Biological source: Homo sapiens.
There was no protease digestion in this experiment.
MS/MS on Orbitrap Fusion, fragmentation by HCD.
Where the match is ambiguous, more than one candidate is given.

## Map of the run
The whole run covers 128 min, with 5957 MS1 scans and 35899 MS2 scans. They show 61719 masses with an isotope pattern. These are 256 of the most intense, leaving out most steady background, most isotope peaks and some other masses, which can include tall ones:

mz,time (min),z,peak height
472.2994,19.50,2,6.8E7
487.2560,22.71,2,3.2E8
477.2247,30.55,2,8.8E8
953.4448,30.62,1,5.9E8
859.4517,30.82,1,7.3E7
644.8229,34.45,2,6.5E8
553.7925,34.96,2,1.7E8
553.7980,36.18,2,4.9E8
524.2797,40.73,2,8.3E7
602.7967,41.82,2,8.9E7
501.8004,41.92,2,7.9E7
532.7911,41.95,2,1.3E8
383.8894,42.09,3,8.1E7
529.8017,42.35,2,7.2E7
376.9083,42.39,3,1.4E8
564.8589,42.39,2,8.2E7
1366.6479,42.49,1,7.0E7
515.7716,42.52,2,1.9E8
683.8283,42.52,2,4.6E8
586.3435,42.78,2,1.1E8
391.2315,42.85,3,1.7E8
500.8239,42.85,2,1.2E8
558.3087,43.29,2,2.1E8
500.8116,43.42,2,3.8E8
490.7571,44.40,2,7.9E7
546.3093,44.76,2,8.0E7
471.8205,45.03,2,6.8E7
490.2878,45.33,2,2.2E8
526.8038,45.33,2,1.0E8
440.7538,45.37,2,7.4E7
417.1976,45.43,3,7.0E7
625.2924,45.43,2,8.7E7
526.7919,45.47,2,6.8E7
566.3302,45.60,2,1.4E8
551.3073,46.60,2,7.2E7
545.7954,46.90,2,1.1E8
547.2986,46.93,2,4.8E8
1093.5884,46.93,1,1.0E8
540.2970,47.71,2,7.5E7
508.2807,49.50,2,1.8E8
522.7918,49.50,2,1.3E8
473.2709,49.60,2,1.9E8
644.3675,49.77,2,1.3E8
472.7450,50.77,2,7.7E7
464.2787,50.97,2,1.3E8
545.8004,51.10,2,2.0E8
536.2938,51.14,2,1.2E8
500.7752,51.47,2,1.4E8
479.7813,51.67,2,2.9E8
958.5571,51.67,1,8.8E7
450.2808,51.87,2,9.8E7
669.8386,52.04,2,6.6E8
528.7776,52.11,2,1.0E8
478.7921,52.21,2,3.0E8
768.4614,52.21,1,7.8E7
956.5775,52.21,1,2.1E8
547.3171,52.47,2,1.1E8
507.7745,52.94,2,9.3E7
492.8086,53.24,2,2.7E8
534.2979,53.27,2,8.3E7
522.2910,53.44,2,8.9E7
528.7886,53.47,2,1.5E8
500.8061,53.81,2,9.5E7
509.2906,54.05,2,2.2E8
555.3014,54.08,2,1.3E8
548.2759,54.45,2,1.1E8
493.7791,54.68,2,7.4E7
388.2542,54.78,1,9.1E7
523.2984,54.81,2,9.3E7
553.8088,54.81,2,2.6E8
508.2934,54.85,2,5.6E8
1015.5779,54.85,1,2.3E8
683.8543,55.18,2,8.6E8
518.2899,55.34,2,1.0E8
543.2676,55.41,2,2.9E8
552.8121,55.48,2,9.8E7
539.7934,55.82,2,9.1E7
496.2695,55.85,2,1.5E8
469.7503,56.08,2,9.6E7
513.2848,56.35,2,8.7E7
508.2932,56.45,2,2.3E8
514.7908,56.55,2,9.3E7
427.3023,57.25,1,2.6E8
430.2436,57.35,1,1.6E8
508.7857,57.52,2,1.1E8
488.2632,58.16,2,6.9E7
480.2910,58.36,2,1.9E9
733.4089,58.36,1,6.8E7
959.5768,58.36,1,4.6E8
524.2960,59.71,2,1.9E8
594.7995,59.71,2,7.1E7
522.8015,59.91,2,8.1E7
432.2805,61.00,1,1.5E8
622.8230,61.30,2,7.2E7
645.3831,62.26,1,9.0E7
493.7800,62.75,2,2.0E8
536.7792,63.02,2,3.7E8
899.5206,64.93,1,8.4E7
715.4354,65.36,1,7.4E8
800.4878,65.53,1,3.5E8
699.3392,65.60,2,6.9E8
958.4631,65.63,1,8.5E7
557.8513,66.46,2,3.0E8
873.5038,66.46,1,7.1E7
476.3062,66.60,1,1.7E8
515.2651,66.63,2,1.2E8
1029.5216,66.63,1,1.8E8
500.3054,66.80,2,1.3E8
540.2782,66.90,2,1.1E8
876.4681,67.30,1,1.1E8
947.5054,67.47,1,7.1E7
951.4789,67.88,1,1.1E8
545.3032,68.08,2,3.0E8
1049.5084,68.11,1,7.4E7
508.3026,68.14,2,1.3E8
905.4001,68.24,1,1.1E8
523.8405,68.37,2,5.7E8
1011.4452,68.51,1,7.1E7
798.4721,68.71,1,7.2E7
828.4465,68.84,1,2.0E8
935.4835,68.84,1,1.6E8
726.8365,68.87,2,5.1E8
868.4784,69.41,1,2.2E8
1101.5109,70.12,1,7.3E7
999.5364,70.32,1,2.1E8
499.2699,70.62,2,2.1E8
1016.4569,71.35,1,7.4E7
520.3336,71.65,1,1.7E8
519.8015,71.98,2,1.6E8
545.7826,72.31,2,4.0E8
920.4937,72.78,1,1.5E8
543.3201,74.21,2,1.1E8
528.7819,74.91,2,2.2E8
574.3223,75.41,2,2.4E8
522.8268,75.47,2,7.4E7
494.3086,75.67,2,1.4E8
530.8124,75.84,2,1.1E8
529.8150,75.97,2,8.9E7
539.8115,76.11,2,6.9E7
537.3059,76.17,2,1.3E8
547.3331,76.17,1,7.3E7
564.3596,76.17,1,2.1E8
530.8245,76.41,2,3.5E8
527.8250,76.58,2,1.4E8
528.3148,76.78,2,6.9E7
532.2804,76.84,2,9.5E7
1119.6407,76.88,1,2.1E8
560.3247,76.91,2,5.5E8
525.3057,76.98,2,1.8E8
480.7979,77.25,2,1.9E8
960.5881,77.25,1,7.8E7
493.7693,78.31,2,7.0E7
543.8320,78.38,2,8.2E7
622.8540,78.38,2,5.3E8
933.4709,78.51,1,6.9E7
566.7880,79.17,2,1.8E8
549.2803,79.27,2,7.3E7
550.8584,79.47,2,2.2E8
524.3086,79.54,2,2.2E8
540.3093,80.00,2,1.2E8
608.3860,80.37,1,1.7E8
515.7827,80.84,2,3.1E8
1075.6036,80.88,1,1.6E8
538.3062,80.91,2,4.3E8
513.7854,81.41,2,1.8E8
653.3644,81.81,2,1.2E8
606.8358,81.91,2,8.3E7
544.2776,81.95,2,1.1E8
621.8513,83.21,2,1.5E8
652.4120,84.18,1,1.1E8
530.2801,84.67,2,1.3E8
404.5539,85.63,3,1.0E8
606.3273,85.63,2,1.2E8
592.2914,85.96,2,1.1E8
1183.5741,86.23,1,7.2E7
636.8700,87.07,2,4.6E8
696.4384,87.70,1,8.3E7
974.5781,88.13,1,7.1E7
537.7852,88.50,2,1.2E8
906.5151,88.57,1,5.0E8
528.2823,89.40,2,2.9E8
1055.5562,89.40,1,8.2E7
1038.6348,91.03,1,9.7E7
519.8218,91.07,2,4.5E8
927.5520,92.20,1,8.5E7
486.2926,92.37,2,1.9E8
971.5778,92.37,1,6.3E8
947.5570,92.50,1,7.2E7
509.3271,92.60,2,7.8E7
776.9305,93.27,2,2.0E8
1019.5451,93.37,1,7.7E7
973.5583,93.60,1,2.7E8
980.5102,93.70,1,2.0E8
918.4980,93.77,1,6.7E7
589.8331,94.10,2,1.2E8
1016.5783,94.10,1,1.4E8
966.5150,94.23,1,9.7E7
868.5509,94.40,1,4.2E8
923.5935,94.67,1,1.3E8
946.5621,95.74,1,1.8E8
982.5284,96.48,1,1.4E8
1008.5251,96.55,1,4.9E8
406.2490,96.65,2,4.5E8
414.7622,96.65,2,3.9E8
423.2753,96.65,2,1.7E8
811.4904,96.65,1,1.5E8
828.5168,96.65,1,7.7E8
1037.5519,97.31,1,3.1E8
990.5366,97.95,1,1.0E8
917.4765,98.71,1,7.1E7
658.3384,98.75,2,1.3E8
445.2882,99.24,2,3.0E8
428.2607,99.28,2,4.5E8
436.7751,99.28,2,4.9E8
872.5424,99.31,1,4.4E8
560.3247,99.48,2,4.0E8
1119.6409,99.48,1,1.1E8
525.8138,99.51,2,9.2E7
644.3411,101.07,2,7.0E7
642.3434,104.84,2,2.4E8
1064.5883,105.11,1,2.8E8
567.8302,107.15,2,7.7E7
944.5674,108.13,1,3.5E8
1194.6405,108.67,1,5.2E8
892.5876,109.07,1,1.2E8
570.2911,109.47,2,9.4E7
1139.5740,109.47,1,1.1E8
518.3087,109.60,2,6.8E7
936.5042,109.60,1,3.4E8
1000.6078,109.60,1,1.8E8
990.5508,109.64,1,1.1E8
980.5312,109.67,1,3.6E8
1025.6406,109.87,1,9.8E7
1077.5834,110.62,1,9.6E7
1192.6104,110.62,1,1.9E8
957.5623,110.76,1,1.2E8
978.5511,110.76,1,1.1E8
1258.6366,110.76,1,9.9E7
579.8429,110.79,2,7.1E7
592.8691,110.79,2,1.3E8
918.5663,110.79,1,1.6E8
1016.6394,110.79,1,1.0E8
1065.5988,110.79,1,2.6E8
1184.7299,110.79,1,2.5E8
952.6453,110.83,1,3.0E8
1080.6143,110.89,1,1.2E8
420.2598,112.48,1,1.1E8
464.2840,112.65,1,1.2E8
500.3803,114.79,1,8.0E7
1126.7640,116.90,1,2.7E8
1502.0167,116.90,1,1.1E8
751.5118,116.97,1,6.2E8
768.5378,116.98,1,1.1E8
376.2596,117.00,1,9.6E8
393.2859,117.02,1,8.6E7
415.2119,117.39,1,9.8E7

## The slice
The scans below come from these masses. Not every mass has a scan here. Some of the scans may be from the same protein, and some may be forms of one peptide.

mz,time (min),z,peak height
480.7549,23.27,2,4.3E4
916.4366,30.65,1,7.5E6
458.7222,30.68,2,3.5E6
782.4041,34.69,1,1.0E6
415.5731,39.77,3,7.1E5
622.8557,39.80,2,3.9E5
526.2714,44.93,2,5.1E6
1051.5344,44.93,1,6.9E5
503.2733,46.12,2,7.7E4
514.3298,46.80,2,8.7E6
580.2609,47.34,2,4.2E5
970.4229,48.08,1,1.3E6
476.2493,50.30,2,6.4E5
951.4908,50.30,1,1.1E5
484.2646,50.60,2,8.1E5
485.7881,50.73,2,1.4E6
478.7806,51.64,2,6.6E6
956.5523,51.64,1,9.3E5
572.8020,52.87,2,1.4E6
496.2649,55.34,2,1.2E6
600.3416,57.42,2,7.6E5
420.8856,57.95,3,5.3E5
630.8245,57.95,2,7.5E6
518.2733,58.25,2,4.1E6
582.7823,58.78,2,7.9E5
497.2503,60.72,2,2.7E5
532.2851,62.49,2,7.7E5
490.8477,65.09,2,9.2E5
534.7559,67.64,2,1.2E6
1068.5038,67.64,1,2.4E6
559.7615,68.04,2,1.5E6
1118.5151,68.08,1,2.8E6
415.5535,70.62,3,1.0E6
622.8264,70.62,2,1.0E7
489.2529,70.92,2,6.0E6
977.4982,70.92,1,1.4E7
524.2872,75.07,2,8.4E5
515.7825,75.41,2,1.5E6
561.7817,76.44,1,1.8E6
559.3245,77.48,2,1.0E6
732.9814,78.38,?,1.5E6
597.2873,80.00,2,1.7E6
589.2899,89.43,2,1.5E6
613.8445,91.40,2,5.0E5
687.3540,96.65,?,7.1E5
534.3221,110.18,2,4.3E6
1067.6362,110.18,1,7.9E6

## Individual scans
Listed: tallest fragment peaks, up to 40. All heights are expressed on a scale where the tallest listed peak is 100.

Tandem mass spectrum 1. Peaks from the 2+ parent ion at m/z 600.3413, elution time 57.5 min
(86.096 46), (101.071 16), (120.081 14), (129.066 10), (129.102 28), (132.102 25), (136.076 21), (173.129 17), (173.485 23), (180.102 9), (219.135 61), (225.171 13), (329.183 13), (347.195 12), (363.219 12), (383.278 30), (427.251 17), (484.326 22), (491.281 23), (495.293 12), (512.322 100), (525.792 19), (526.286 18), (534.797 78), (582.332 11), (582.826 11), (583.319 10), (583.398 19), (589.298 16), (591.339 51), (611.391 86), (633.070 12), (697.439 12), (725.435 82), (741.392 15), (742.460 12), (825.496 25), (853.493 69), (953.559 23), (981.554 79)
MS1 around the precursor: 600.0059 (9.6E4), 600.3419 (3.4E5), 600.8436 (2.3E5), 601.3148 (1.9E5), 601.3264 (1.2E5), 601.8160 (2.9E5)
Ion assignments:
- 86.10: imm. L/I
- 101.07: imm. Q
- 132.10: y1
- 219.14: y2
- 329.18: y3-H2O
- 347.20: y3
- 363.22: b6^2
- 383.28: b3
- 427.25: b7^2
- 484.33: a4
- 491.28: b8^2
- 495.29: b4-NH3
- 512.32: b4
- 525.79: b9-H2O^2
- 526.29: b9-NH3^2
- 534.80: b9^2
- 583.40: a5
- 589.30: y5
- 591.34: precursor-H2O^2
- 611.39: b5
- 697.44: a6
- 725.44: b6
- 825.50: a7
- 853.49: b7
- 953.56: a8
- 981.55: b8
Best match: RLLEVNQQSL
Est. probability: 0.99

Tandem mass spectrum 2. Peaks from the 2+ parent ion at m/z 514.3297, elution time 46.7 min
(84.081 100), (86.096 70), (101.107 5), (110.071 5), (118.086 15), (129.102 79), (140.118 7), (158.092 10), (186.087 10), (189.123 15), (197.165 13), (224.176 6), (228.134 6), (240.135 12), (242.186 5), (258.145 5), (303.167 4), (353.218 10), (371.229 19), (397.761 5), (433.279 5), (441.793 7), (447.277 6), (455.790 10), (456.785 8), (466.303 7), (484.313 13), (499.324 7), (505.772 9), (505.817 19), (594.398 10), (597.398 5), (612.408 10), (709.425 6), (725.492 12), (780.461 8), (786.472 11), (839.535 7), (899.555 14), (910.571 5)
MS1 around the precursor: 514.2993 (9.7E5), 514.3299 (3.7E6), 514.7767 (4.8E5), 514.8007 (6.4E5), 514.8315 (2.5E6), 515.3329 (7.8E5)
Ion assignments:
- 84.08: imm. K-NH3
- 86.10: imm. L/I
- 101.11: a1
- 118.09: y1
- 158.09: internal-NA-CO
- 186.09: internal-NA
- 189.12: y2
- 224.18: b2-H2O
- 228.13: internal-IN
- 240.14: internal-EK-H2O
- 242.19: b2
- 258.15: internal-EK
- 303.17: y3
- 353.22: b3-H2O
- 371.23: b3
- 447.28: b8-NH3^2
- 455.79: b8^2
- 484.31: internal-LEKI
- 499.32: b4
- 505.82: precursor-NH3^2
- 594.40: b5-H2O
- 612.41: b5
- 725.49: b6
- 786.47: y7
- 839.54: b7
- 899.56: y8
- 910.57: b8
Best match: KLEKIINAV
Est. probability: 0.99

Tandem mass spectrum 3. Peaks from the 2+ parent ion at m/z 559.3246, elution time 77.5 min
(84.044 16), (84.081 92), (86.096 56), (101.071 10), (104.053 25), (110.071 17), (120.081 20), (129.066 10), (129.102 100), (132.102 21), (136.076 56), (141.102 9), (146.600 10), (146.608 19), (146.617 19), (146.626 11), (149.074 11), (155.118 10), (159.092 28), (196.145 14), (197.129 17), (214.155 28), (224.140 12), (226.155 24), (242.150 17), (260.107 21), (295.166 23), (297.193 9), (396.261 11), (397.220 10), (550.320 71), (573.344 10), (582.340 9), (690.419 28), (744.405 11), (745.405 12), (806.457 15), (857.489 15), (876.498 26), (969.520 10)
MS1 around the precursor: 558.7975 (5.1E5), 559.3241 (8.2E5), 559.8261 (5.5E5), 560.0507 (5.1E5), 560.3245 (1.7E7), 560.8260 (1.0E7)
Ion assignments:
- 84.04: imm. Q-NH3
- 84.08: imm. K-NH3
- 86.10: imm. L/I
- 101.07: a1
- 132.10: y1
- 136.08: imm. Y
- 159.09: imm. W
- 214.16: a2
- 224.14: b2-H2O
- 226.16: internal-PK
- 242.15: b2
- 295.17: y2
- 297.19: internal-PKA
- 396.26: internal-PKAV
- 550.32: precursor-H2O^2
- 690.42: y6
- 806.46: b7-NH3
- 876.50: y7
- 969.52: b8-NH3
Best match: QIWPKAVYL
Est. probability: 0.80
Runners-up: anything else, probability 0.20

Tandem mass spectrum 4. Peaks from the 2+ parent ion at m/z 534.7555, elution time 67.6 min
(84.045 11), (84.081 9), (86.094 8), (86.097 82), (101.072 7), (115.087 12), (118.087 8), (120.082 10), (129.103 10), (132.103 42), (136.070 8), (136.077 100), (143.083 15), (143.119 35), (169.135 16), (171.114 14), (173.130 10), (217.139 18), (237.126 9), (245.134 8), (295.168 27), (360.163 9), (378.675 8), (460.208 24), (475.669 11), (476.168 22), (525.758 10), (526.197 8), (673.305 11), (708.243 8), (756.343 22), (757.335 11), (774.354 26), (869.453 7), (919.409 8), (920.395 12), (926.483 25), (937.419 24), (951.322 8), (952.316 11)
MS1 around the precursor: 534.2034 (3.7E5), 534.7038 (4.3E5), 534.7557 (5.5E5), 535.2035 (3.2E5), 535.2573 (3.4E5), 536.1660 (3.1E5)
Ion assignments:
- 84.05: imm. Q-NH3
- 86.10: imm. L/I
- 101.07: imm. Q
- 132.10: y1
- 136.08: imm. Y
- 217.14: a2
- 245.13: b2
- 295.17: y2
- 360.16: b3
- 525.76: precursor-H2O^2
- 673.31: b6
- 756.34: b7-H2O
- 774.35: b7
- 919.41: b8-H2O
- 920.40: b8-NH3
- 937.42: b8
Best match: IMDANQTYL
Est. probability: 0.99

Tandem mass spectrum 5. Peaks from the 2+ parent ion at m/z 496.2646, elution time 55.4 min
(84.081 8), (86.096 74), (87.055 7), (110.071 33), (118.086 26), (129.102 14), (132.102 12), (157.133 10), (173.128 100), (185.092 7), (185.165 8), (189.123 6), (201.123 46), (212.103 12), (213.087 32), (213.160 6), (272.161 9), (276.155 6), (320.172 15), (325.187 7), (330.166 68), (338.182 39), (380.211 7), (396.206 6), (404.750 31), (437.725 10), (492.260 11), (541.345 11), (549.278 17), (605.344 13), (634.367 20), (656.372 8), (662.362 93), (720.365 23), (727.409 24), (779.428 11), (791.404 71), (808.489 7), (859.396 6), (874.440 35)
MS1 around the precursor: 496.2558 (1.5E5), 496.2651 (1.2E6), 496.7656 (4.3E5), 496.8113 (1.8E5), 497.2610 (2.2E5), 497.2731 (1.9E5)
Ion assignments:
- 86.10: imm. L/I
- 87.06: imm. N
- 110.07: imm. H
- 118.09: y1
- 173.13: a2
- 185.09: internal-PD-CO
- 201.12: b2
- 212.10: internal-PN
- 213.09: internal-PD
- 320.17: b3-H2O
- 325.19: internal-PNI
- 330.17: y3
- 338.18: b3
- 380.21: b7^2
- 396.21: y7^2
- 437.73: b8^2
- 549.28: b5
- 634.37: a6
- 662.36: b6
- 791.40: y7
- 874.44: b8
Best match: SLHPNIPDV
Est. probability: 0.99

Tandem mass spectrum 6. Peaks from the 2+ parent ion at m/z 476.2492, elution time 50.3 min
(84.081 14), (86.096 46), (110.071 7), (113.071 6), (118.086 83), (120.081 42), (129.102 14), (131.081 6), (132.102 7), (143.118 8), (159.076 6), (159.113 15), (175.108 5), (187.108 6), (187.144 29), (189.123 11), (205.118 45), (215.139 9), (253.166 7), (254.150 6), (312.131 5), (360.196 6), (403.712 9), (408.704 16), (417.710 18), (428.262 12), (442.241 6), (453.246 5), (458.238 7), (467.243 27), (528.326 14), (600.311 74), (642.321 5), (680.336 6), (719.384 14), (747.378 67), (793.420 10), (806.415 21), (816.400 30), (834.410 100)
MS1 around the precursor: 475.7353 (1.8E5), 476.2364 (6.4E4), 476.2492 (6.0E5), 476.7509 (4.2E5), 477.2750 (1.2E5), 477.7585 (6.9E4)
Ion assignments:
- 86.10: imm. L/I
- 118.09: y1
- 120.08: imm. F
- 131.08: a2
- 159.08: b2
- 187.11: y2-H2O
- 187.14: internal-TI-CO
- 205.12: y2
- 215.14: internal-TI
- 254.15: b3-H2O
- 408.70: b8-H2O^2
- 417.71: b8^2
- 428.26: b4
- 442.24: internal-IRGD
- 467.24: precursor-H2O^2
- 600.31: b6
- 680.34: y6
- 719.38: a7
- 747.38: b7
- 793.42: y7
- 806.42: a8
- 816.40: b8-H2O
- 834.41: b8
Best match: GTIRGDFSV
Est. probability: 0.99

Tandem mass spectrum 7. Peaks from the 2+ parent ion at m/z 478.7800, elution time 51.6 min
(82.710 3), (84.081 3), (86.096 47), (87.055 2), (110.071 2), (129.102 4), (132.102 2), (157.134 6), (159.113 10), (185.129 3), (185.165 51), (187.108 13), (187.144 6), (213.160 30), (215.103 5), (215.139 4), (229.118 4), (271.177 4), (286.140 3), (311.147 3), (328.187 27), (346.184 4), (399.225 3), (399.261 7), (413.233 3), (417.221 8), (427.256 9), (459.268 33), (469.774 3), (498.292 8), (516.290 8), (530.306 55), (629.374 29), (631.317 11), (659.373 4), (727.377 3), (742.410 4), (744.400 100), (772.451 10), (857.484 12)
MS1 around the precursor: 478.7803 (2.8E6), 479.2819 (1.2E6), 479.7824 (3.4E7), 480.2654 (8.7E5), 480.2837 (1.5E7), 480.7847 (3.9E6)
Ion assignments:
- 86.10: imm. L/I
- 87.06: imm. N
- 132.10: y1
- 185.17: a2
- 187.11: internal-DV-CO
- 213.16: b2
- 215.10: internal-DV
- 229.12: internal-LD
- 271.18: y2-NH3
- 286.14: internal-DVA
- 328.19: b3
- 399.23: internal-LDVA
- 399.26: a4
- 413.23: b8^2
- 427.26: b4
- 459.27: y4
- 469.77: precursor-H2O^2
- 498.29: b5
- 530.31: y5
- 629.37: y6
- 727.38: y7-NH3
- 744.40: y7
- 857.48: y8
Best match: VLDVAGNRL
Est. probability: 0.99

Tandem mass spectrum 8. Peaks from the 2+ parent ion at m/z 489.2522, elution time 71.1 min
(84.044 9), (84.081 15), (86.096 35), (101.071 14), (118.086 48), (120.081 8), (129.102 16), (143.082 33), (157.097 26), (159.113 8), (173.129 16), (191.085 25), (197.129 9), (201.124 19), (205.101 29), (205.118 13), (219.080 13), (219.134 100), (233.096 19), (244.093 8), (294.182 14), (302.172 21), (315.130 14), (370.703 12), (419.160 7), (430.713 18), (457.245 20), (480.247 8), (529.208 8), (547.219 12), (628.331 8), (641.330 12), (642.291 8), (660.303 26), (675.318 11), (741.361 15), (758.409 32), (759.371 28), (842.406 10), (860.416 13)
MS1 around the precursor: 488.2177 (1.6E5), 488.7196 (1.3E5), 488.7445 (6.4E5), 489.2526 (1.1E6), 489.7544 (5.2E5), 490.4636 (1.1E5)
Ion assignments:
- 84.04: imm. Q-NH3
- 86.10: imm. L/I
- 101.07: imm. Q
- 118.09: y1
- 201.12: y2-H2O
- 205.10: a2
- 219.13: y2
- 233.10: b2
- 244.09: internal-DQ
- 315.13: internal-ADQ
- 419.16: b4
- 480.25: precursor-H2O^2
- 529.21: b5-H2O
- 547.22: b5
- 642.29: b6-H2O
- 660.30: b6
- 741.36: b7-H2O
- 759.37: b7
- 842.41: b8-H2O
- 860.42: b8
Best match: TMADQIVTV
Est. probability: 0.99

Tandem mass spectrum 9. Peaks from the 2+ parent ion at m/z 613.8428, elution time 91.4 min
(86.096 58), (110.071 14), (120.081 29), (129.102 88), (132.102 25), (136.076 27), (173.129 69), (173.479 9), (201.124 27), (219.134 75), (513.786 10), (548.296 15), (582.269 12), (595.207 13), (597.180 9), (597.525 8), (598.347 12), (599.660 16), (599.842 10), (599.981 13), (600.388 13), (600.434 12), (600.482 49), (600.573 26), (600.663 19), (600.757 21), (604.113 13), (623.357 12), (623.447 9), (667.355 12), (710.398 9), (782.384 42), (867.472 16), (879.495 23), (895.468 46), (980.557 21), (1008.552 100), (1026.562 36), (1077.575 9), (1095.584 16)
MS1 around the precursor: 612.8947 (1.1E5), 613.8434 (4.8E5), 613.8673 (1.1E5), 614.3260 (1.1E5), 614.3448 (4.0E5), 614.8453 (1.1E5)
Ion assignments:
- 86.10: imm. L/I
- 120.08: imm. F
- 132.10: y1
- 136.08: imm. Y
- 173.13: a2
- 201.12: b2
- 219.13: y2
- 513.79: y8^2
- 548.30: b9^2
- 582.27: internal-FYRD
- 667.36: b5
- 782.38: b6
- 867.47: a7
- 879.50: y7
- 895.47: b7
- 980.56: a8
- 1008.55: b8
- 1026.56: y8
- 1077.58: b9-H2O
- 1095.58: b9
Best match: SLFYRDIISI
Est. probability: 0.99

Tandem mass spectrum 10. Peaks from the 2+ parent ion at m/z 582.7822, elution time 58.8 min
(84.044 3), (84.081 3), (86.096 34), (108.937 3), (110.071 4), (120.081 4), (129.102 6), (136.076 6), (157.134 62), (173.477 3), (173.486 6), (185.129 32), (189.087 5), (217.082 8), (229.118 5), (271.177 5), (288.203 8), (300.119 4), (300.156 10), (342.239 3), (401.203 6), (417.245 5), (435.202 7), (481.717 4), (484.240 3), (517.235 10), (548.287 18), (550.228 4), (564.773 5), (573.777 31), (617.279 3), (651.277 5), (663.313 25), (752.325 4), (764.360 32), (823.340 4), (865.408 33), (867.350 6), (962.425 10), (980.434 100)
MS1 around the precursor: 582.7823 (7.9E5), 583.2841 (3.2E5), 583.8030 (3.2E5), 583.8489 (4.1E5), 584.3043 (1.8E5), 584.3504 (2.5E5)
Ion assignments:
- 84.04: imm. E-H2O
- 86.10: imm. L/I
- 157.13: a2
- 185.13: b2
- 189.09: internal-DT-CO
- 217.08: internal-DT
- 229.12: internal-LD
- 271.18: y2-NH3
- 288.20: y2
- 300.16: b3
- 401.20: b4
- 417.25: y3
- 481.72: y8-H2O^2
- 484.24: b5-H2O
- 517.24: b9^2
- 548.29: y4
- 573.78: precursor-H2O^2
- 617.28: b6
- 663.31: y5
- 764.36: y6
- 865.41: y7
- 962.43: y8-H2O
- 980.43: y8
Best match: ALDTTDMERL
Est. probability: 0.99

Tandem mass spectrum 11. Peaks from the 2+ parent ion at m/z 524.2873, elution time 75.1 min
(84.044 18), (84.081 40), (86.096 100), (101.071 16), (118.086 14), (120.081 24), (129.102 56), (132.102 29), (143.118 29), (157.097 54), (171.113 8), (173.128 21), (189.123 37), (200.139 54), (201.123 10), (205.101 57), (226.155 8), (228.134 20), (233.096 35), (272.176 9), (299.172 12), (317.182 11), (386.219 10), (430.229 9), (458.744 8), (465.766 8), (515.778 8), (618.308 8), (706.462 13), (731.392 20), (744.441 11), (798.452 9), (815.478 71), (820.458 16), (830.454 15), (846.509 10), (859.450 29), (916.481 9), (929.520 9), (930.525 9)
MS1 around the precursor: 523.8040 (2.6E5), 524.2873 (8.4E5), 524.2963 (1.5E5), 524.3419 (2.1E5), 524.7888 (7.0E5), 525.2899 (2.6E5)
Ion assignments:
- 84.04: imm. Q-NH3
- 84.08: imm. K-NH3
- 86.10: imm. L/I
- 101.07: imm. Q
- 132.10: y1
- 171.11: y2-H2O
- 189.12: y2
- 200.14: internal-AK
- 205.10: a2
- 233.10: b2
- 299.17: y3-H2O
- 317.18: y3
- 386.22: internal-AKW
- 430.23: b7^2
- 458.74: b8^2
- 515.78: precursor-NH3^2
- 618.31: b5
- 731.39: b6
- 744.44: y6
- 798.45: y7-NH3
- 815.48: y7
- 859.45: b7
Best match: TMAKWIQGL
Est. probability: 0.99

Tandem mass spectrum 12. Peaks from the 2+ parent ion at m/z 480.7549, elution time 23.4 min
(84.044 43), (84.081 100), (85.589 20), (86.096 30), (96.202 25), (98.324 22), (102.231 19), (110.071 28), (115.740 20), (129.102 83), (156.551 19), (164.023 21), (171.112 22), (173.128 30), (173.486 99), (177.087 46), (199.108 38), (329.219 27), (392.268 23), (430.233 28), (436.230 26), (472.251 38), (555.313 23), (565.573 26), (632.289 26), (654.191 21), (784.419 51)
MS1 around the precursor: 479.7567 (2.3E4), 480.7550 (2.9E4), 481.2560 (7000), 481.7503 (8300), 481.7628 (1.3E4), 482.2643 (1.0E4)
Ion assignments:
- 84.04: imm. E-H2O
- 84.08: imm. K-NH3
- 86.10: imm. L/I
- 177.09: y2
- 329.22: b3
- 436.23: b8^2
- 555.31: b5
- 632.29: y6
- 784.42: b7
Best match: KLSPETQSA
Est. probability: 0.85
Runners-up: anything else, probability 0.15

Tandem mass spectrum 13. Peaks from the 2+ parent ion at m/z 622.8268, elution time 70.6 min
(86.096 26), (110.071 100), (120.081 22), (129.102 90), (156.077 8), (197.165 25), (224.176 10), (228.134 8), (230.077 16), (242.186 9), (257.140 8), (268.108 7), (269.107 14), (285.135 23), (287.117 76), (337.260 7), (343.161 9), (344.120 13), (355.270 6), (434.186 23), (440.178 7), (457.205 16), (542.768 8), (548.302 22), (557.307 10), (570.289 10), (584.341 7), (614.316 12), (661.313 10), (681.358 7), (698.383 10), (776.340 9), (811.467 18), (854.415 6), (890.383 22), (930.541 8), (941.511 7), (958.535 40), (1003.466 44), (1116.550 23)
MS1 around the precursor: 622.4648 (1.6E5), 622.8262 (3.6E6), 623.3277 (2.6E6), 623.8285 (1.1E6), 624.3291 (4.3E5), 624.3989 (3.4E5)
Ion assignments:
- 86.10: imm. L/I
- 110.07: imm. H
- 120.08: imm. F
- 224.18: b2-H2O
- 228.13: internal-LN
- 230.08: internal-ND
- 242.19: b2
- 257.14: internal-FH-CO
- 269.11: y2-H2O
- 285.14: internal-FH
- 287.12: y2
- 337.26: b3-H2O
- 343.16: internal-LND
- 344.12: internal-NDN
- 355.27: b3
- 434.19: y3
- 457.21: internal-LNDN
- 548.30: b9^2
- 584.34: b5
- 614.32: precursor-NH3^2
- 661.31: y5
- 681.36: b6-NH3
- 698.38: b6
- 776.34: y6
- 811.47: b7
- 890.38: y7
- 930.54: a8
- 941.51: b8-NH3
- 958.54: b8
- 1003.47: y8
- 1116.55: y9
Best match: KLLNDNIFHM
Est. probability: 0.99

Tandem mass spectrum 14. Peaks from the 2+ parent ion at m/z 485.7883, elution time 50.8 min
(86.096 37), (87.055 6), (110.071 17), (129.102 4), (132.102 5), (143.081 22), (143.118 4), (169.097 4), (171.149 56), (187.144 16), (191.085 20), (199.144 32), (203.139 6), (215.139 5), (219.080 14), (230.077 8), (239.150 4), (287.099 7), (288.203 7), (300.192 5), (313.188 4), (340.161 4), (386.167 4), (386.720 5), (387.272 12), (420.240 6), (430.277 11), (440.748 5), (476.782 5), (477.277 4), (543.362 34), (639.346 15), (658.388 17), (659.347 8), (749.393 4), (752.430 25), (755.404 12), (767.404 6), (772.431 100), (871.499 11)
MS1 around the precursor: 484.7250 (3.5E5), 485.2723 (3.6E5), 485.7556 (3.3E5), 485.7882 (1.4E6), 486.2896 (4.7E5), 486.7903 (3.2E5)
Ion assignments:
- 86.10: imm. L/I
- 87.06: imm. N
- 132.10: y1
- 171.15: a2
- 199.14: b2
- 230.08: internal-ND
- 287.10: internal-NDG
- 288.20: y2
- 313.19: b3
- 386.17: internal-VNDG
- 386.72: y7^2
- 387.27: y3
- 420.24: b8^2
- 476.78: precursor-H2O^2
- 477.28: precursor-NH3^2
- 543.36: y5
- 658.39: y6
- 755.40: y7-NH3
- 772.43: y7
- 871.50: y8
Best match: VVNDGVVRL
Est. probability: 0.99

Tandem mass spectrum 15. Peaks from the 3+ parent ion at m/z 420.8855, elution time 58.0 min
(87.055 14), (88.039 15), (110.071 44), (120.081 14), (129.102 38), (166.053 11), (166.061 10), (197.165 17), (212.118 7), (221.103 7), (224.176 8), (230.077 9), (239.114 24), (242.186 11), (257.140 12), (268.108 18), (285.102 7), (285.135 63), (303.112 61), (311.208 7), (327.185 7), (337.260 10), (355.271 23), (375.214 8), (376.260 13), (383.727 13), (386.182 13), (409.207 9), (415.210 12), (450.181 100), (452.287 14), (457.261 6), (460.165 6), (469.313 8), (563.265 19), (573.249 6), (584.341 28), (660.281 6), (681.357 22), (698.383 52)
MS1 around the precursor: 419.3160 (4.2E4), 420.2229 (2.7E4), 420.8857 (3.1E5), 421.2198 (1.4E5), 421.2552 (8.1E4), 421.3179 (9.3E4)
Against scan 13, this peptide measures about 16.00 Da heavier. Recurring here: that scan's b2, b3, b5 and b6. Shifted by that mass: that scan's y2 to 303.11, y3 to 450.18.
Ion assignments:
- 87.06: imm. N
- 88.04: imm. D
- 110.07: imm. H
- 120.08: imm. F
- 166.05: y1
- 224.18: b2-H2O
- 230.08: internal-ND
- 239.11: y2-CH4SO
- 242.19: b2
- 257.14: internal-FH-CO
- 285.10: y2-H2O
- 285.14: internal-FH
- 303.11: y2
- 337.26: b3-H2O
- 355.27: b3
- 386.18: y3-CH4SO
- 415.21: precursor-NH3^3
- 450.18: y3
- 452.29: b4-NH3
- 469.31: b4
- 563.27: y4
- 584.34: b5
- 660.28: y5-NH3
- 681.36: b6-NH3
- 698.38: b6
Best match: KLLNDNIFHM[+15.9949]
Est. probability: 0.99

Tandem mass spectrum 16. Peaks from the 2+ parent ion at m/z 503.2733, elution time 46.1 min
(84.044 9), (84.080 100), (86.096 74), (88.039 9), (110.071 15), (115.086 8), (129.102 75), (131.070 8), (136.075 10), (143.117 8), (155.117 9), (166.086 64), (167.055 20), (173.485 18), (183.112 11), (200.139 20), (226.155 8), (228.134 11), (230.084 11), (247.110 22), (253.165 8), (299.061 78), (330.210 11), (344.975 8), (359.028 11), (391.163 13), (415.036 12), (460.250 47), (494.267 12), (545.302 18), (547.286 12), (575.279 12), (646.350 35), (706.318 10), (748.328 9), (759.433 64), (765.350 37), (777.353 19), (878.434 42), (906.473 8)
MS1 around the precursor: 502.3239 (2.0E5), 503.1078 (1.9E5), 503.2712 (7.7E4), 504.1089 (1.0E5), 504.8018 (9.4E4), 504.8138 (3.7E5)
Ion assignments: no ion series assigned
Best match: unknown

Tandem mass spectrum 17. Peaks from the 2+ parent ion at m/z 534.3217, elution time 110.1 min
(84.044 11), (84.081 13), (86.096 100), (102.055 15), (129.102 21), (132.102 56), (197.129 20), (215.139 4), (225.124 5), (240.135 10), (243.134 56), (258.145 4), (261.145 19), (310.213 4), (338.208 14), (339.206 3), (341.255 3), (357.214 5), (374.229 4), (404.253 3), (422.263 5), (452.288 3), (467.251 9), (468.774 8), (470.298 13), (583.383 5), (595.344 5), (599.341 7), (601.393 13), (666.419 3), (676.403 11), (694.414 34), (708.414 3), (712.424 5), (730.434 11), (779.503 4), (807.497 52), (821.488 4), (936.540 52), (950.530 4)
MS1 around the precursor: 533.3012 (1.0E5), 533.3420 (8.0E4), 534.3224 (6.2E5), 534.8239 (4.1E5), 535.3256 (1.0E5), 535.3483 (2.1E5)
Ion assignments:
- 84.04: a1
- 84.08: imm. K-NH3
- 86.10: imm. L/I
- 102.06: imm. E
- 132.10: y1
- 197.13: a2
- 225.12: b2
- 240.14: internal-EK-H2O
- 243.13: y2-H2O
- 258.15: internal-EK
- 261.15: y2
- 310.21: a3
- 338.21: b3
- 339.21: internal-EKV-H2O
- 341.26: internal-KVI
- 357.21: internal-EKV
- 374.23: y3
- 404.25: b7^2
- 422.26: y7^2
- 467.25: b4
- 468.77: b8^2
- 470.30: internal-LEKV
- 583.38: y5-H2O
- 595.34: b5
- 601.39: y5
- 666.42: a6
- 676.40: b6-H2O
- 694.41: b6
- 712.42: y6-H2O
- 730.43: y6
- 779.50: a7
- 807.50: b7
- 936.54: b8
Best match: [-17.0265]-QLLEKVIEL
Est. probability: 0.99

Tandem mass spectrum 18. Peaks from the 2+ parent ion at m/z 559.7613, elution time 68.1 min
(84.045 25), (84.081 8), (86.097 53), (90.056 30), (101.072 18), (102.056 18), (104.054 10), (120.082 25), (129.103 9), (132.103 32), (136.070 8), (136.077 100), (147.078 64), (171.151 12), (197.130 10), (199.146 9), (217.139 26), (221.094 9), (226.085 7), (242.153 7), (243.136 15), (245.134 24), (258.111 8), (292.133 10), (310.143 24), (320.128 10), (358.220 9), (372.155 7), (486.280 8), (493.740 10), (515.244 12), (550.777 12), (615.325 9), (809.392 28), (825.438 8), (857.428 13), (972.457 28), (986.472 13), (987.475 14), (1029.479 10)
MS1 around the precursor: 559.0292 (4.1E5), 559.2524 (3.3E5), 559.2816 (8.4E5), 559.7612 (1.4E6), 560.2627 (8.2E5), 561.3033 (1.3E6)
Ion assignments:
- 84.05: imm. Q-NH3
- 90.06: y1
- 101.07: imm. Q
- 120.08: imm. F
- 136.08: imm. Y
- 147.08: y2
- 171.15: a2
- 199.15: b2
- 221.09: internal-YG
- 292.13: y3-H2O
- 310.14: y3
- 320.13: internal-DGF
- 809.39: b7
- 972.46: b8
- 1029.48: b9
Best match: VVYQDGFYGA
Est. probability: 0.90

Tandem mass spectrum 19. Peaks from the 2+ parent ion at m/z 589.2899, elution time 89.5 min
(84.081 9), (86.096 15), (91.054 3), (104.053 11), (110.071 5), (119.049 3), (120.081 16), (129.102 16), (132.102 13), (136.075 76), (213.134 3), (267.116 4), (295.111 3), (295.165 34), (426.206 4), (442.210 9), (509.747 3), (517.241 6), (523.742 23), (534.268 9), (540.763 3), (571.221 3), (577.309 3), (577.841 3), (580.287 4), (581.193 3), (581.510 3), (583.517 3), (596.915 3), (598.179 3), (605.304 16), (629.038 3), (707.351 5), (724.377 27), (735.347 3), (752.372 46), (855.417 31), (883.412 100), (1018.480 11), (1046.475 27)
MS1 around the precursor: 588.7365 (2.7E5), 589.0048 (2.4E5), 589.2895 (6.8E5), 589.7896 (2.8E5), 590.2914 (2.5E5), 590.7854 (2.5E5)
Ion assignments:
- 86.10: imm. L/I
- 104.05: imm. M
- 120.08: imm. F
- 132.10: y1
- 136.08: imm. Y
- 267.12: internal-MY-CO
- 295.11: internal-MY
- 295.17: y2
- 426.21: y3
- 442.21: b7^2
- 517.24: b4-NH3
- 523.74: b8^2
- 534.27: b4
- 577.31: a5
- 580.29: precursor-H2O^2
- 605.30: b5
- 724.38: a6
- 735.35: b6-NH3
- 752.37: b6
- 855.42: a7
- 883.41: b7
- 1018.48: a8
- 1046.48: b8
Best match: RTFEAFMYL
Est. probability: 0.99

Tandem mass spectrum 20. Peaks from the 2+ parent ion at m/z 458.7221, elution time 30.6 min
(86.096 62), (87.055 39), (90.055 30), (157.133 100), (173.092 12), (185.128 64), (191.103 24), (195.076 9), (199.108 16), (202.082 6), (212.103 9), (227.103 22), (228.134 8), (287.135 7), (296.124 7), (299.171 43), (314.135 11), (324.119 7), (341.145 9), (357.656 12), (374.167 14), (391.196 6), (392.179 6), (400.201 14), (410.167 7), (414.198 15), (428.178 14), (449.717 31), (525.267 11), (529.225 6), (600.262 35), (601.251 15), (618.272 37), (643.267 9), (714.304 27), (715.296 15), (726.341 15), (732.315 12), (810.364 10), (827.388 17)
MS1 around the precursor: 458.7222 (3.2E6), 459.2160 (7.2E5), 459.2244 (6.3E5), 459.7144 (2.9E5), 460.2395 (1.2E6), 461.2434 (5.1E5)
Ion assignments:
- 86.10: imm. L/I
- 87.06: imm. N
- 90.06: y1
- 157.13: a2
- 173.09: y2-H2O
- 185.13: b2
- 191.10: y2
- 199.11: internal-PE-CO
- 202.08: internal-SN
- 212.10: internal-NP
- 227.10: internal-PE
- 228.13: internal-LN
- 287.14: y3-H2O
- 296.12: internal-PES-H2O
- 299.17: b3
- 314.14: internal-PES
- 341.15: internal-NPE
- 374.17: y4-H2O
- 392.18: y4
- 428.18: internal-NPES
- 449.72: precursor-H2O^2
- 525.27: b5
- 529.23: internal-PESNT
- 600.26: y6-H2O
- 601.25: y6-NH3
- 618.27: y6
- 714.30: y7-H2O
- 715.30: y7-NH3
- 726.34: b7
- 732.32: y7
- 810.36: b8-NH3
- 827.39: b8
Best match: ALNPESNTA
Est. probability: 0.99

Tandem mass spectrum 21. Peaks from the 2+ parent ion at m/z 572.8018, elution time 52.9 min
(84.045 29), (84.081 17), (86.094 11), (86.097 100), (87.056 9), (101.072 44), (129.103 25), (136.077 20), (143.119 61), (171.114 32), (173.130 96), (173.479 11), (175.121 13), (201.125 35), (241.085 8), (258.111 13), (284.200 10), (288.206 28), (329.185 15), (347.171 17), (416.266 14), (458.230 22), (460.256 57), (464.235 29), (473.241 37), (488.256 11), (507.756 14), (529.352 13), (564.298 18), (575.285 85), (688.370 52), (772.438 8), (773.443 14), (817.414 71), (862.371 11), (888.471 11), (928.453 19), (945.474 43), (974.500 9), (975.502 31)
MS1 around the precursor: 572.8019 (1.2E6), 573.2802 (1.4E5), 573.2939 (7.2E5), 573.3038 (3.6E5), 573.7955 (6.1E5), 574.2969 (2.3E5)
Ion assignments:
- 84.05: imm. E-H2O
- 86.10: imm. L/I
- 87.06: imm. N
- 101.07: imm. Q
- 143.12: a2
- 171.11: b2
- 288.21: y2
- 416.27: y3
- 529.35: y4
- 564.30: precursor-NH3^2
- 772.44: y6
- 974.50: y8
Best match: GLSDNEIQRL
Est. probability: 0.99

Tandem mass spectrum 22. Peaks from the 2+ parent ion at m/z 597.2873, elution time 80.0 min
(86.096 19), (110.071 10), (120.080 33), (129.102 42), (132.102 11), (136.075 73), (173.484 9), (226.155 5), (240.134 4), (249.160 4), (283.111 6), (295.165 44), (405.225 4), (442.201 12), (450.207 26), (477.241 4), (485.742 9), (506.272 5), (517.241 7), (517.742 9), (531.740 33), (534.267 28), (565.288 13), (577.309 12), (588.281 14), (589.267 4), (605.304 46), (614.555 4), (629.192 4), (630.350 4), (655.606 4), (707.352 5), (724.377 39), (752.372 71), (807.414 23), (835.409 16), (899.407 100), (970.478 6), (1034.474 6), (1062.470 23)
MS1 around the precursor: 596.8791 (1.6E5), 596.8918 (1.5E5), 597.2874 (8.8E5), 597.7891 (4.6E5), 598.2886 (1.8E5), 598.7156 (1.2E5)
Compared with scan 19, this peptide measures about 15.99 Da heavier. Shared peaks include that scan's b4, b5, b6, y1 and y2. Shifted by that mass, divided by the ion's charge: that scan's b7 to 899.41, b7^2 to 450.21, b8 to 1062.47, b8^2 to 531.74, y3 to 442.20.
Ion assignments:
- 86.10: imm. L/I
- 120.08: imm. F
- 132.10: y1
- 136.08: imm. Y
- 295.17: y2
- 405.23: b3
- 442.20: y3
- 450.21: b7^2
- 506.27: a4
- 517.24: b4-NH3
- 531.74: b8^2
- 534.27: b4
- 565.29: precursor-CH4SO^2
- 577.31: a5
- 588.28: precursor-H2O^2
- 589.27: y4
- 605.30: b5
- 724.38: a6
- 752.37: b6
- 835.41: b7-CH4SO
- 899.41: b7
- 1034.47: a8
- 1062.47: b8
Best match: RTFEAFM[+15.9949]YL
Est. probability: 0.99

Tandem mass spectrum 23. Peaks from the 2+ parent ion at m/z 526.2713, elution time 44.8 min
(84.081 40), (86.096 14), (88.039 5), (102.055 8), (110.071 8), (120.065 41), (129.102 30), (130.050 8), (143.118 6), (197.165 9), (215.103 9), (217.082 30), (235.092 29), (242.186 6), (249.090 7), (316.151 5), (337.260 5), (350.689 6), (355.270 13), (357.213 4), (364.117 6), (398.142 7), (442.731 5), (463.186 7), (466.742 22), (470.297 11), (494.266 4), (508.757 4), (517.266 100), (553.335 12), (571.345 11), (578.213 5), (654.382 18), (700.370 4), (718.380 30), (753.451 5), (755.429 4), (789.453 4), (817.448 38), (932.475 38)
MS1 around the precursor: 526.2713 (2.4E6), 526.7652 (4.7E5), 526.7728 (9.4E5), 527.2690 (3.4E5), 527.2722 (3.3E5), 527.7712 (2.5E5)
Ion assignments:
- 84.08: imm. K-NH3
- 86.10: imm. L/I
- 88.04: imm. D
- 102.06: y1-H2O
- 120.07: y1
- 215.10: internal-VD
- 217.08: y2-H2O
- 235.09: y2
- 242.19: b2
- 249.09: internal-TM[+15.9949]
- 316.15: y3-H2O
- 337.26: b3-H2O
- 350.69: b6-H2O^2
- 355.27: b3
- 364.12: internal-DTM[+15.9949]
- 463.19: y4-H2O
- 466.74: b8^2
- 470.30: b4
- 517.27: precursor-H2O^2
- 553.34: b5-H2O
- 571.35: b5
- 700.37: b6-H2O
- 718.38: b6
- 753.45: b7-CH4SO
- 789.45: a7
- 817.45: b7
- 932.48: b8
Best match: KLLDTM[+15.9949]VDT
Est. probability: 0.99
Likely also present: KIDPTVTM[+15.9949]M [z=2] - b3 357.21, y3 398.14, b6 654.38, b7 755.43

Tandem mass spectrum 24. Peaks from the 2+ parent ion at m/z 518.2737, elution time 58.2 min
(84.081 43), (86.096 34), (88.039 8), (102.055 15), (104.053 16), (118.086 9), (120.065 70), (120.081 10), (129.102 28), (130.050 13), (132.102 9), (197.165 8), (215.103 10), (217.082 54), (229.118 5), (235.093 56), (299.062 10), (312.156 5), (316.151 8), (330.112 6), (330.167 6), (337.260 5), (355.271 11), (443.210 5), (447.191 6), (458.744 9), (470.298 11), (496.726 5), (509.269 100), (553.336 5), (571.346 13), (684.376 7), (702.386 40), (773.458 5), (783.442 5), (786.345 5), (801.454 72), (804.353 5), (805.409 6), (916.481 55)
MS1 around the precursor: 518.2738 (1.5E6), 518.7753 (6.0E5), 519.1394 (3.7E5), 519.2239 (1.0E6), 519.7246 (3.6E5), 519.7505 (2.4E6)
Relative to scan 23, this peptide measures about 16.00 Da lighter. Recurring here: that scan's b3, b4, b5, y1 and y2. Moved by the same mass, divided by the ion's charge: that scan's b6 to 702.39, b7 to 801.45, b8 to 916.48, b8^2 to 458.74.
Ion assignments:
- 84.08: imm. K-NH3
- 86.10: imm. L/I
- 88.04: imm. D
- 102.06: y1-H2O
- 104.05: imm. M
- 120.07: y1
- 215.10: internal-VD
- 217.08: y2-H2O
- 229.12: internal-LD
- 235.09: y2
- 312.16: internal-LDT-H2O
- 316.15: y3-H2O
- 330.17: internal-LDT
- 337.26: b3-H2O
- 355.27: b3
- 447.19: y4-H2O
- 458.74: b8^2
- 470.30: b4
- 509.27: precursor-H2O^2
- 553.34: b5-H2O
- 571.35: b5
- 684.38: b6-H2O
- 702.39: b6
- 773.46: a7
- 783.44: b7-H2O
- 801.45: b7
- 916.48: b8
Best match: KLLDTMVDT
Est. probability: 0.99

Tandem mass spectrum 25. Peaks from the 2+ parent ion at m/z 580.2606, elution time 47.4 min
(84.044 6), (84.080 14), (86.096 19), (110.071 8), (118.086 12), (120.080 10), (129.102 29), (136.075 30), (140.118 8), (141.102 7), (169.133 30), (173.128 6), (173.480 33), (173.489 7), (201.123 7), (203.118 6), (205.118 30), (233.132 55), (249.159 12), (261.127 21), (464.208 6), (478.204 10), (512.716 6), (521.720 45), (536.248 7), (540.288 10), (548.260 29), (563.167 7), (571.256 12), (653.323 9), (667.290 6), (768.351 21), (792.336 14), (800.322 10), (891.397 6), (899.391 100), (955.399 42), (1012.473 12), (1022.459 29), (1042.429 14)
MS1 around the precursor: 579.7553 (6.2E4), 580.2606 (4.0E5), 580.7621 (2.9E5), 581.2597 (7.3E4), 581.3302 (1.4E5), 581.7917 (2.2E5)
Ion assignments:
- 84.04: imm. E-H2O
- 86.10: imm. L/I
- 118.09: y1
- 136.08: imm. Y
- 205.12: y2
- 233.13: a2
- 261.13: b2
- 478.20: b7^2
- 512.72: b8-H2O^2
- 521.72: b8^2
- 536.25: internal-REYS
- 548.26: precursor-CH4SO^2
- 571.26: precursor-H2O^2
- 653.32: y5
- 768.35: y6
- 792.34: b6
- 891.40: b7-CH4SO
- 899.39: y7
- 955.40: b7
- 1012.47: y8
- 1042.43: b8
Best match: M[+15.9949]IMDREYSV
Est. probability: 0.99

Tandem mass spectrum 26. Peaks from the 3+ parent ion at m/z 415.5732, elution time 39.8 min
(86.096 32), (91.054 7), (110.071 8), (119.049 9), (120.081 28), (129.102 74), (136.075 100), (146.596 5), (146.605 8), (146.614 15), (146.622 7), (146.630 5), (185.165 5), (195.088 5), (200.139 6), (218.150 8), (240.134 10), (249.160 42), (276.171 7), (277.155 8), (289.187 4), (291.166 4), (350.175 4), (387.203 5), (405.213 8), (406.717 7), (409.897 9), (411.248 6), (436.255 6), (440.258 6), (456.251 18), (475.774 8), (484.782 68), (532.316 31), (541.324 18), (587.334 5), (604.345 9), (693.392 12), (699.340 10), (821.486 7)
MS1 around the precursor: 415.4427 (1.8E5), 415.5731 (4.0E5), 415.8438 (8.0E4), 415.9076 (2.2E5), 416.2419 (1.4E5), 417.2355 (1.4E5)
Ion assignments:
- 86.10: imm. L/I
- 120.08: imm. F
- 136.08: imm. Y
- 200.14: y2-H2O
- 218.15: y2
- 249.16: a2
- 276.17: internal-FK
- 277.16: b2
- 289.19: y3
- 387.20: internal-FKE-H2O
- 405.21: internal-FKE
- 409.90: precursor-NH3^3
- 411.25: y7^2
- 436.26: y4
- 475.77: y8-H2O^2
- 484.78: y8^2
- 532.32: y9-H2O^2
- 541.32: y9^2
- 693.39: y6
- 821.49: y7
Best match: YIFKEKFAKA
Est. probability: 0.99

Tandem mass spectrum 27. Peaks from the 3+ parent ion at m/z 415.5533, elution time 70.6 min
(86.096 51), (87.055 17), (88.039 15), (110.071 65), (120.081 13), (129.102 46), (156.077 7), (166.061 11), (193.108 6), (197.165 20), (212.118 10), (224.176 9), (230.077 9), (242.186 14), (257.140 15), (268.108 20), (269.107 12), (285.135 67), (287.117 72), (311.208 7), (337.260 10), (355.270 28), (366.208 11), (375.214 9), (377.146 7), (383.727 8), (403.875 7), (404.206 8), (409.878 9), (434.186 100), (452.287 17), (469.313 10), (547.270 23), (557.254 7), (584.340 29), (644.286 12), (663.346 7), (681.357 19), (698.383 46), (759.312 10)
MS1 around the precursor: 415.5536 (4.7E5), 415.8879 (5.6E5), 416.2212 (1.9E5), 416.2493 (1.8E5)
The same neutral mass as scan 13, at another charge and at about the same time. Recurring here: that scan's b2, b3, b5, b6, y2 and y3.
Ion assignments:
- 86.10: imm. L/I
- 87.06: imm. N
- 88.04: imm. D
- 110.07: imm. H
- 120.08: imm. F
- 224.18: b2-H2O
- 230.08: internal-ND
- 242.19: b2
- 257.14: internal-FH-CO
- 269.11: y2-H2O
- 285.14: internal-FH
- 287.12: y2
- 337.26: b3-H2O
- 355.27: b3
- 409.88: precursor-NH3^3
- 434.19: y3
- 452.29: b4-NH3
- 469.31: b4
- 547.27: y4
- 584.34: b5
- 644.29: y5-NH3
- 681.36: b6-NH3
- 698.38: b6
- 759.31: y6-NH3
Best match: KLLNDNIFHM
Est. probability: 0.99

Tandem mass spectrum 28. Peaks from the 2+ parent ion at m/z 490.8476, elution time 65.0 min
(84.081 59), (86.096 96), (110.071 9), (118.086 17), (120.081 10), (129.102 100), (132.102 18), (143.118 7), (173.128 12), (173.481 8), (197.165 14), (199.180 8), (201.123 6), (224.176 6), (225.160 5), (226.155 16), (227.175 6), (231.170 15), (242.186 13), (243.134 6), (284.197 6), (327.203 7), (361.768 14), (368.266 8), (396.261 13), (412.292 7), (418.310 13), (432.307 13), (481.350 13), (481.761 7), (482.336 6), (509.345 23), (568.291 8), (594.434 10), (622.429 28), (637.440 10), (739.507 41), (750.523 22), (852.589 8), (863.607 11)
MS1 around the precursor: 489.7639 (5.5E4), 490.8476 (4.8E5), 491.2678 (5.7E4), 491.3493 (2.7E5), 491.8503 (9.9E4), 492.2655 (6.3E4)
Ion assignments:
- 84.08: imm. K-NH3
- 86.10: imm. L/I
- 132.10: y1
- 224.18: b2-H2O
- 225.16: b2-NH3
- 231.17: y2
- 242.19: b2
- 284.20: internal-VAI
- 412.29: internal-VAIK
- 481.35: a5
- 482.34: precursor-NH3^2
- 509.35: b5
- 594.43: a6
- 622.43: b6
- 739.51: y7
- 750.52: b7
- 852.59: y8
Best match: KIPVAIKVL
Est. probability: 0.50
Runners-up: KLPKGILLV, probability 0.40

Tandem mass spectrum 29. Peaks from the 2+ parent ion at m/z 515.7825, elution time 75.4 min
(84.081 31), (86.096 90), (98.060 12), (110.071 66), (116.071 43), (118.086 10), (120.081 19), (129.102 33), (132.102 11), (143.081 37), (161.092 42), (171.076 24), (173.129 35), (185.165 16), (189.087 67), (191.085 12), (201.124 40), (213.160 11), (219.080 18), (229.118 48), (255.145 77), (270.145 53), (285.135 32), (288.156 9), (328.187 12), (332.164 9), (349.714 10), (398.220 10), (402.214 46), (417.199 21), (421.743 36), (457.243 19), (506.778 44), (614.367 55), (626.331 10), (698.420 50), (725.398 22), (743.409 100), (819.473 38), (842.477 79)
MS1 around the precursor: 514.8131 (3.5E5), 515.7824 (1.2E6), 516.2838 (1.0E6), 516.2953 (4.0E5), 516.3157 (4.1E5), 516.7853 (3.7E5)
Ion assignments:
- 86.10: imm. L/I
- 110.07: imm. H
- 118.09: y1
- 120.08: imm. F
- 161.09: a2
- 171.08: b2-H2O
- 173.13: internal-TV-CO
- 185.17: internal-VI-CO
- 189.09: b2
- 201.12: internal-TV
- 213.16: internal-VI
- 229.12: internal-VE
- 255.15: y2
- 270.15: b3-H2O
- 285.14: internal-FH
- 288.16: b3
- 328.19: internal-VEV
- 398.22: internal-IFH
- 402.21: y3
- 417.20: b4
- 421.74: y7^2
- 457.24: b8^2
- 506.78: precursor-H2O^2
- 614.37: y5
- 725.40: y6-H2O
- 743.41: y6
- 842.48: y7
Best match: STVEVIFHV
Est. probability: 0.99

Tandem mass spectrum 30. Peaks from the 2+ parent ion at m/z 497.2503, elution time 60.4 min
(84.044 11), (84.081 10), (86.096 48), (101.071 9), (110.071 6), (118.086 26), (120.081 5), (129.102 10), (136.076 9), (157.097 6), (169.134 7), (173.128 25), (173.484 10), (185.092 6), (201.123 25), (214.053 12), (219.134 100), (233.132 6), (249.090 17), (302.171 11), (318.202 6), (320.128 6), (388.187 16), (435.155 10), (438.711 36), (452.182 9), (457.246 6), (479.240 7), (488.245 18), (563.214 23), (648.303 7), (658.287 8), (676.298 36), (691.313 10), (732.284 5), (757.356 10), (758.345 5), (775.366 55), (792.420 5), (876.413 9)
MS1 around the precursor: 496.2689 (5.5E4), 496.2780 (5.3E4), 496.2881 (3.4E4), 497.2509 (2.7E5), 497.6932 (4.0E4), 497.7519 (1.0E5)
Against scan 8, this peptide measures about 16.00 Da heavier. Recurring here: scan 8's y1 and y2. Shifted by that mass: scan 8's b2 to 249.09, b4 to 435.16, b5 to 563.21, b6 to 676.30, b7 to 775.37.
Ion assignments:
- 84.04: imm. Q-NH3
- 86.10: imm. L/I
- 101.07: imm. Q
- 118.09: y1
- 185.09: b2-CH4SO
- 201.12: y2-H2O
- 219.13: y2
- 249.09: b2
- 318.20: y3
- 320.13: b3
- 435.16: b4
- 488.25: precursor-H2O^2
- 563.21: b5
- 648.30: a6
- 658.29: b6-H2O
- 676.30: b6
- 757.36: b7-H2O
- 758.35: b7-NH3
- 775.37: b7
- 876.41: b8
Best match: TM[+15.9949]ADQIVTV
Est. probability: 0.99

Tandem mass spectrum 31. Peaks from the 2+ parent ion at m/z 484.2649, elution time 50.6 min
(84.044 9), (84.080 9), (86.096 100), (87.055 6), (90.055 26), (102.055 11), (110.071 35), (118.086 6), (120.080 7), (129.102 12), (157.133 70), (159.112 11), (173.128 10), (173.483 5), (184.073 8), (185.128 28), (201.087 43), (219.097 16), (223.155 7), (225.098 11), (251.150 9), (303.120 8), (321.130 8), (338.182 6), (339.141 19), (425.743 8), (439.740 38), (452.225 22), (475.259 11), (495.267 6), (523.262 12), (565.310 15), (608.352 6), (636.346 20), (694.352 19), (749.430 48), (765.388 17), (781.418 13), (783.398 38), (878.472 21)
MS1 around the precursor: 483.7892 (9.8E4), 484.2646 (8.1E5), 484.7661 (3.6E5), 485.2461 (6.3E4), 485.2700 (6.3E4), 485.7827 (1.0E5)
Ion assignments:
- 84.04: imm. E-H2O
- 86.10: imm. L/I
- 87.06: imm. N
- 90.06: y1
- 102.06: imm. E
- 110.07: imm. H
- 157.13: a2
- 185.13: b2
- 201.09: y2-H2O
- 219.10: y2
- 223.16: internal-HL-CO
- 225.10: internal-SH
- 251.15: internal-HL
- 321.13: internal-NSH-H2O
- 338.18: internal-SHL
- 339.14: internal-NSH
- 439.74: b8^2
- 452.23: internal-LNSH
- 475.26: precursor-H2O^2
- 495.27: a5
- 523.26: b5
- 608.35: a6
- 636.35: b6
- 749.43: b7
- 765.39: y7-H2O
- 783.40: y7
- 878.47: b8
Best match: ALNSHLLEA
Est. probability: 0.99

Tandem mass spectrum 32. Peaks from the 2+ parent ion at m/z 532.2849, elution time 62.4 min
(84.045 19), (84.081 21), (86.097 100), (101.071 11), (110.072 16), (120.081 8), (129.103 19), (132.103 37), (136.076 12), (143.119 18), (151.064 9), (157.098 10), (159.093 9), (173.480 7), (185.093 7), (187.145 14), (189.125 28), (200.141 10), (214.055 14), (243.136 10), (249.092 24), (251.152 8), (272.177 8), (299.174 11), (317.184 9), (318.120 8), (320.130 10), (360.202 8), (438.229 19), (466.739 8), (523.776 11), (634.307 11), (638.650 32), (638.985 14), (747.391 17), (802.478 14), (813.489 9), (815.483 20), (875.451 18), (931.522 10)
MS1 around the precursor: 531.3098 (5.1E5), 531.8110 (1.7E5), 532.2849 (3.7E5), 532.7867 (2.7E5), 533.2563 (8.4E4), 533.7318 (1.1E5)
Against scan 11, this peptide measures about 16.00 Da heavier. The peaks in common include that scan's y1, y2, y3 and y7. Shifted by that mass, divided by the ion's charge: that scan's b2 to 249.09, b5 to 634.31, b6 to 747.39, b7 to 875.45, b7^2 to 438.23.
Ion assignments:
- 84.05: imm. Q-NH3
- 84.08: imm. K-NH3
- 86.10: imm. L/I
- 101.07: imm. Q
- 132.10: y1
- 159.09: imm. W
- 185.09: b2-CH4SO
- 189.13: y2
- 200.14: internal-AK
- 249.09: b2
- 299.17: y3-H2O
- 317.18: y3
- 320.13: b3
- 438.23: b7^2
- 466.74: b8^2
- 523.78: precursor-NH3^2
- 634.31: b5
- 747.39: b6
- 815.48: y7
- 875.45: b7
Best match: TM[+15.9949]AKWIQGL
Est. probability: 0.99

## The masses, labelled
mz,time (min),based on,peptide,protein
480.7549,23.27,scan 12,KLSPETQSA,YME1L1
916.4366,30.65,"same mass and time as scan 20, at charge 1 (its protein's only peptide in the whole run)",ALNPESNTA,CLIC1 (rests on one peptide)
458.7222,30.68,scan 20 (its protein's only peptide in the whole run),ALNPESNTA,CLIC1 (rests on one peptide)
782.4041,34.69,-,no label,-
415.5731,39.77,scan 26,YIFKEKFAKA,RB1
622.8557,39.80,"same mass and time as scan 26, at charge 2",YIFKEKFAKA,RB1
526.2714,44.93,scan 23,KLLDTM[+15.9949]VDT,PMF1
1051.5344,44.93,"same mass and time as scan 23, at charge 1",KLLDTM[+15.9949]VDT,PMF1
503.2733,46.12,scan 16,no label,-
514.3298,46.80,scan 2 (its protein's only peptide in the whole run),KLEKIINAV,POLE2 (rests on one peptide)
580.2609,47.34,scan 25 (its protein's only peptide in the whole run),M[+15.9949]IMDREYSV,STAG3L3 (rests on one peptide)
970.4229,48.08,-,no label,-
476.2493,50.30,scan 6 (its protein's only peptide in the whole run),GTIRGDFSV,NME4 (rests on one peptide)
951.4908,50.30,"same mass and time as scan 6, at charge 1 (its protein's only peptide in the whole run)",GTIRGDFSV,NME4 (rests on one peptide)
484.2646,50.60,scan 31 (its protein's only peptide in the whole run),ALNSHLLEA,BEGAIN (rests on one peptide)
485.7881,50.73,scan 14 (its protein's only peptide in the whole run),VVNDGVVRL,GRSF1 (rests on one peptide)
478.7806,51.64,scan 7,VLDVAGNRL,SCRIB (or a close relative)
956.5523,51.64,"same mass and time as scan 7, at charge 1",VLDVAGNRL,SCRIB (or a close relative)
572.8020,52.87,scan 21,GLSDNEIQRL,SCRIB (or a close relative)
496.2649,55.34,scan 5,SLHPNIPDV,RALGAPA1
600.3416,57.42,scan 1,RLLEVNQQSL,SCRIB
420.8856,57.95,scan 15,KLLNDNIFHM[+15.9949],RB1
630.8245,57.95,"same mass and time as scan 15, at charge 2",KLLNDNIFHM[+15.9949],RB1
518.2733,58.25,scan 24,KLLDTMVDT,PMF1
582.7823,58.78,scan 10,ALDTTDMERL,SUPT6H
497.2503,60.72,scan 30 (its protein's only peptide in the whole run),TM[+15.9949]ADQIVTV,STXBP3 (rests on one peptide)
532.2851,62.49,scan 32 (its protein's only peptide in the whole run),TM[+15.9949]AKWIQGL,ECSIT (rests on one peptide)
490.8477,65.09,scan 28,KIPVAIKVL (only a guess),-
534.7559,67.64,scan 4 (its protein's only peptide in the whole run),IMDANQTYL,FAF2 (rests on one peptide)
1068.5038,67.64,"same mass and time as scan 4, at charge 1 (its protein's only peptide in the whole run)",IMDANQTYL,FAF2 (rests on one peptide)
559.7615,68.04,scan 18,VVYQDGFYGA,RBFOX2 (or a close relative)
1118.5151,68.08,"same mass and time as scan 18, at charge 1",VVYQDGFYGA,RBFOX2 (or a close relative)
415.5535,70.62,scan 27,KLLNDNIFHM,RB1
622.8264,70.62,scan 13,KLLNDNIFHM,RB1
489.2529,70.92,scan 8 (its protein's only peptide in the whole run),TMADQIVTV,STXBP3 (rests on one peptide)
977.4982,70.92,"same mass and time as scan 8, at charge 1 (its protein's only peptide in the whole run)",TMADQIVTV,STXBP3 (rests on one peptide)
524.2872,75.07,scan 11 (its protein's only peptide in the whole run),TMAKWIQGL,ECSIT (rests on one peptide)
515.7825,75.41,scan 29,STVEVIFHV,RALGAPA1 (or a close relative)
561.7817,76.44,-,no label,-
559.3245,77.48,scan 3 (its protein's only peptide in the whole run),QIWPKAVYL (uncertain),"CRISPLD1, if the peptide is right (rests on one peptide)"
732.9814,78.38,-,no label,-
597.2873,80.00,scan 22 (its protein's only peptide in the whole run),RTFEAFM[+15.9949]YL,USP8 (rests on one peptide)
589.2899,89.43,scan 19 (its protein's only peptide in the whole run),RTFEAFMYL,USP8 (rests on one peptide)
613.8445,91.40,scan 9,SLFYRDIISI,XRCC6
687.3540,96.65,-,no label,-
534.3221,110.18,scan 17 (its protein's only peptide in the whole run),[-17.0265]-QLLEKVIEL,ECHDC1 (rests on one peptide)
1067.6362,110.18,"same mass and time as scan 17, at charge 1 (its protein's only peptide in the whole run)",[-17.0265]-QLLEKVIEL,ECHDC1 (rests on one peptide)

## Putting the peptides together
- Scans 1, 7 and 21: 3 peptides of Protein scribble homolog (SCRIB, Q14160). These scans cover residues 65-74, 362-370 and 1156-1165 of its 1655 residues. 2 of the peptides could also come from a close relative.
- Scans 5 and 29: 2 peptides of Ral GTPase-activating protein subunit alpha-1 (RALGAPA1, Q6GYQ0). These scans cover residues 1253-1261 and 1874-1882 of its 2036 residues. 1 of the peptides could also come from a close relative.
- Scans 13, 15, 26 and 27: 2 peptides of Retinoblastoma-associated protein (RB1, P06400). These scans cover residues 424-433 and 475-484 of its 928 residues.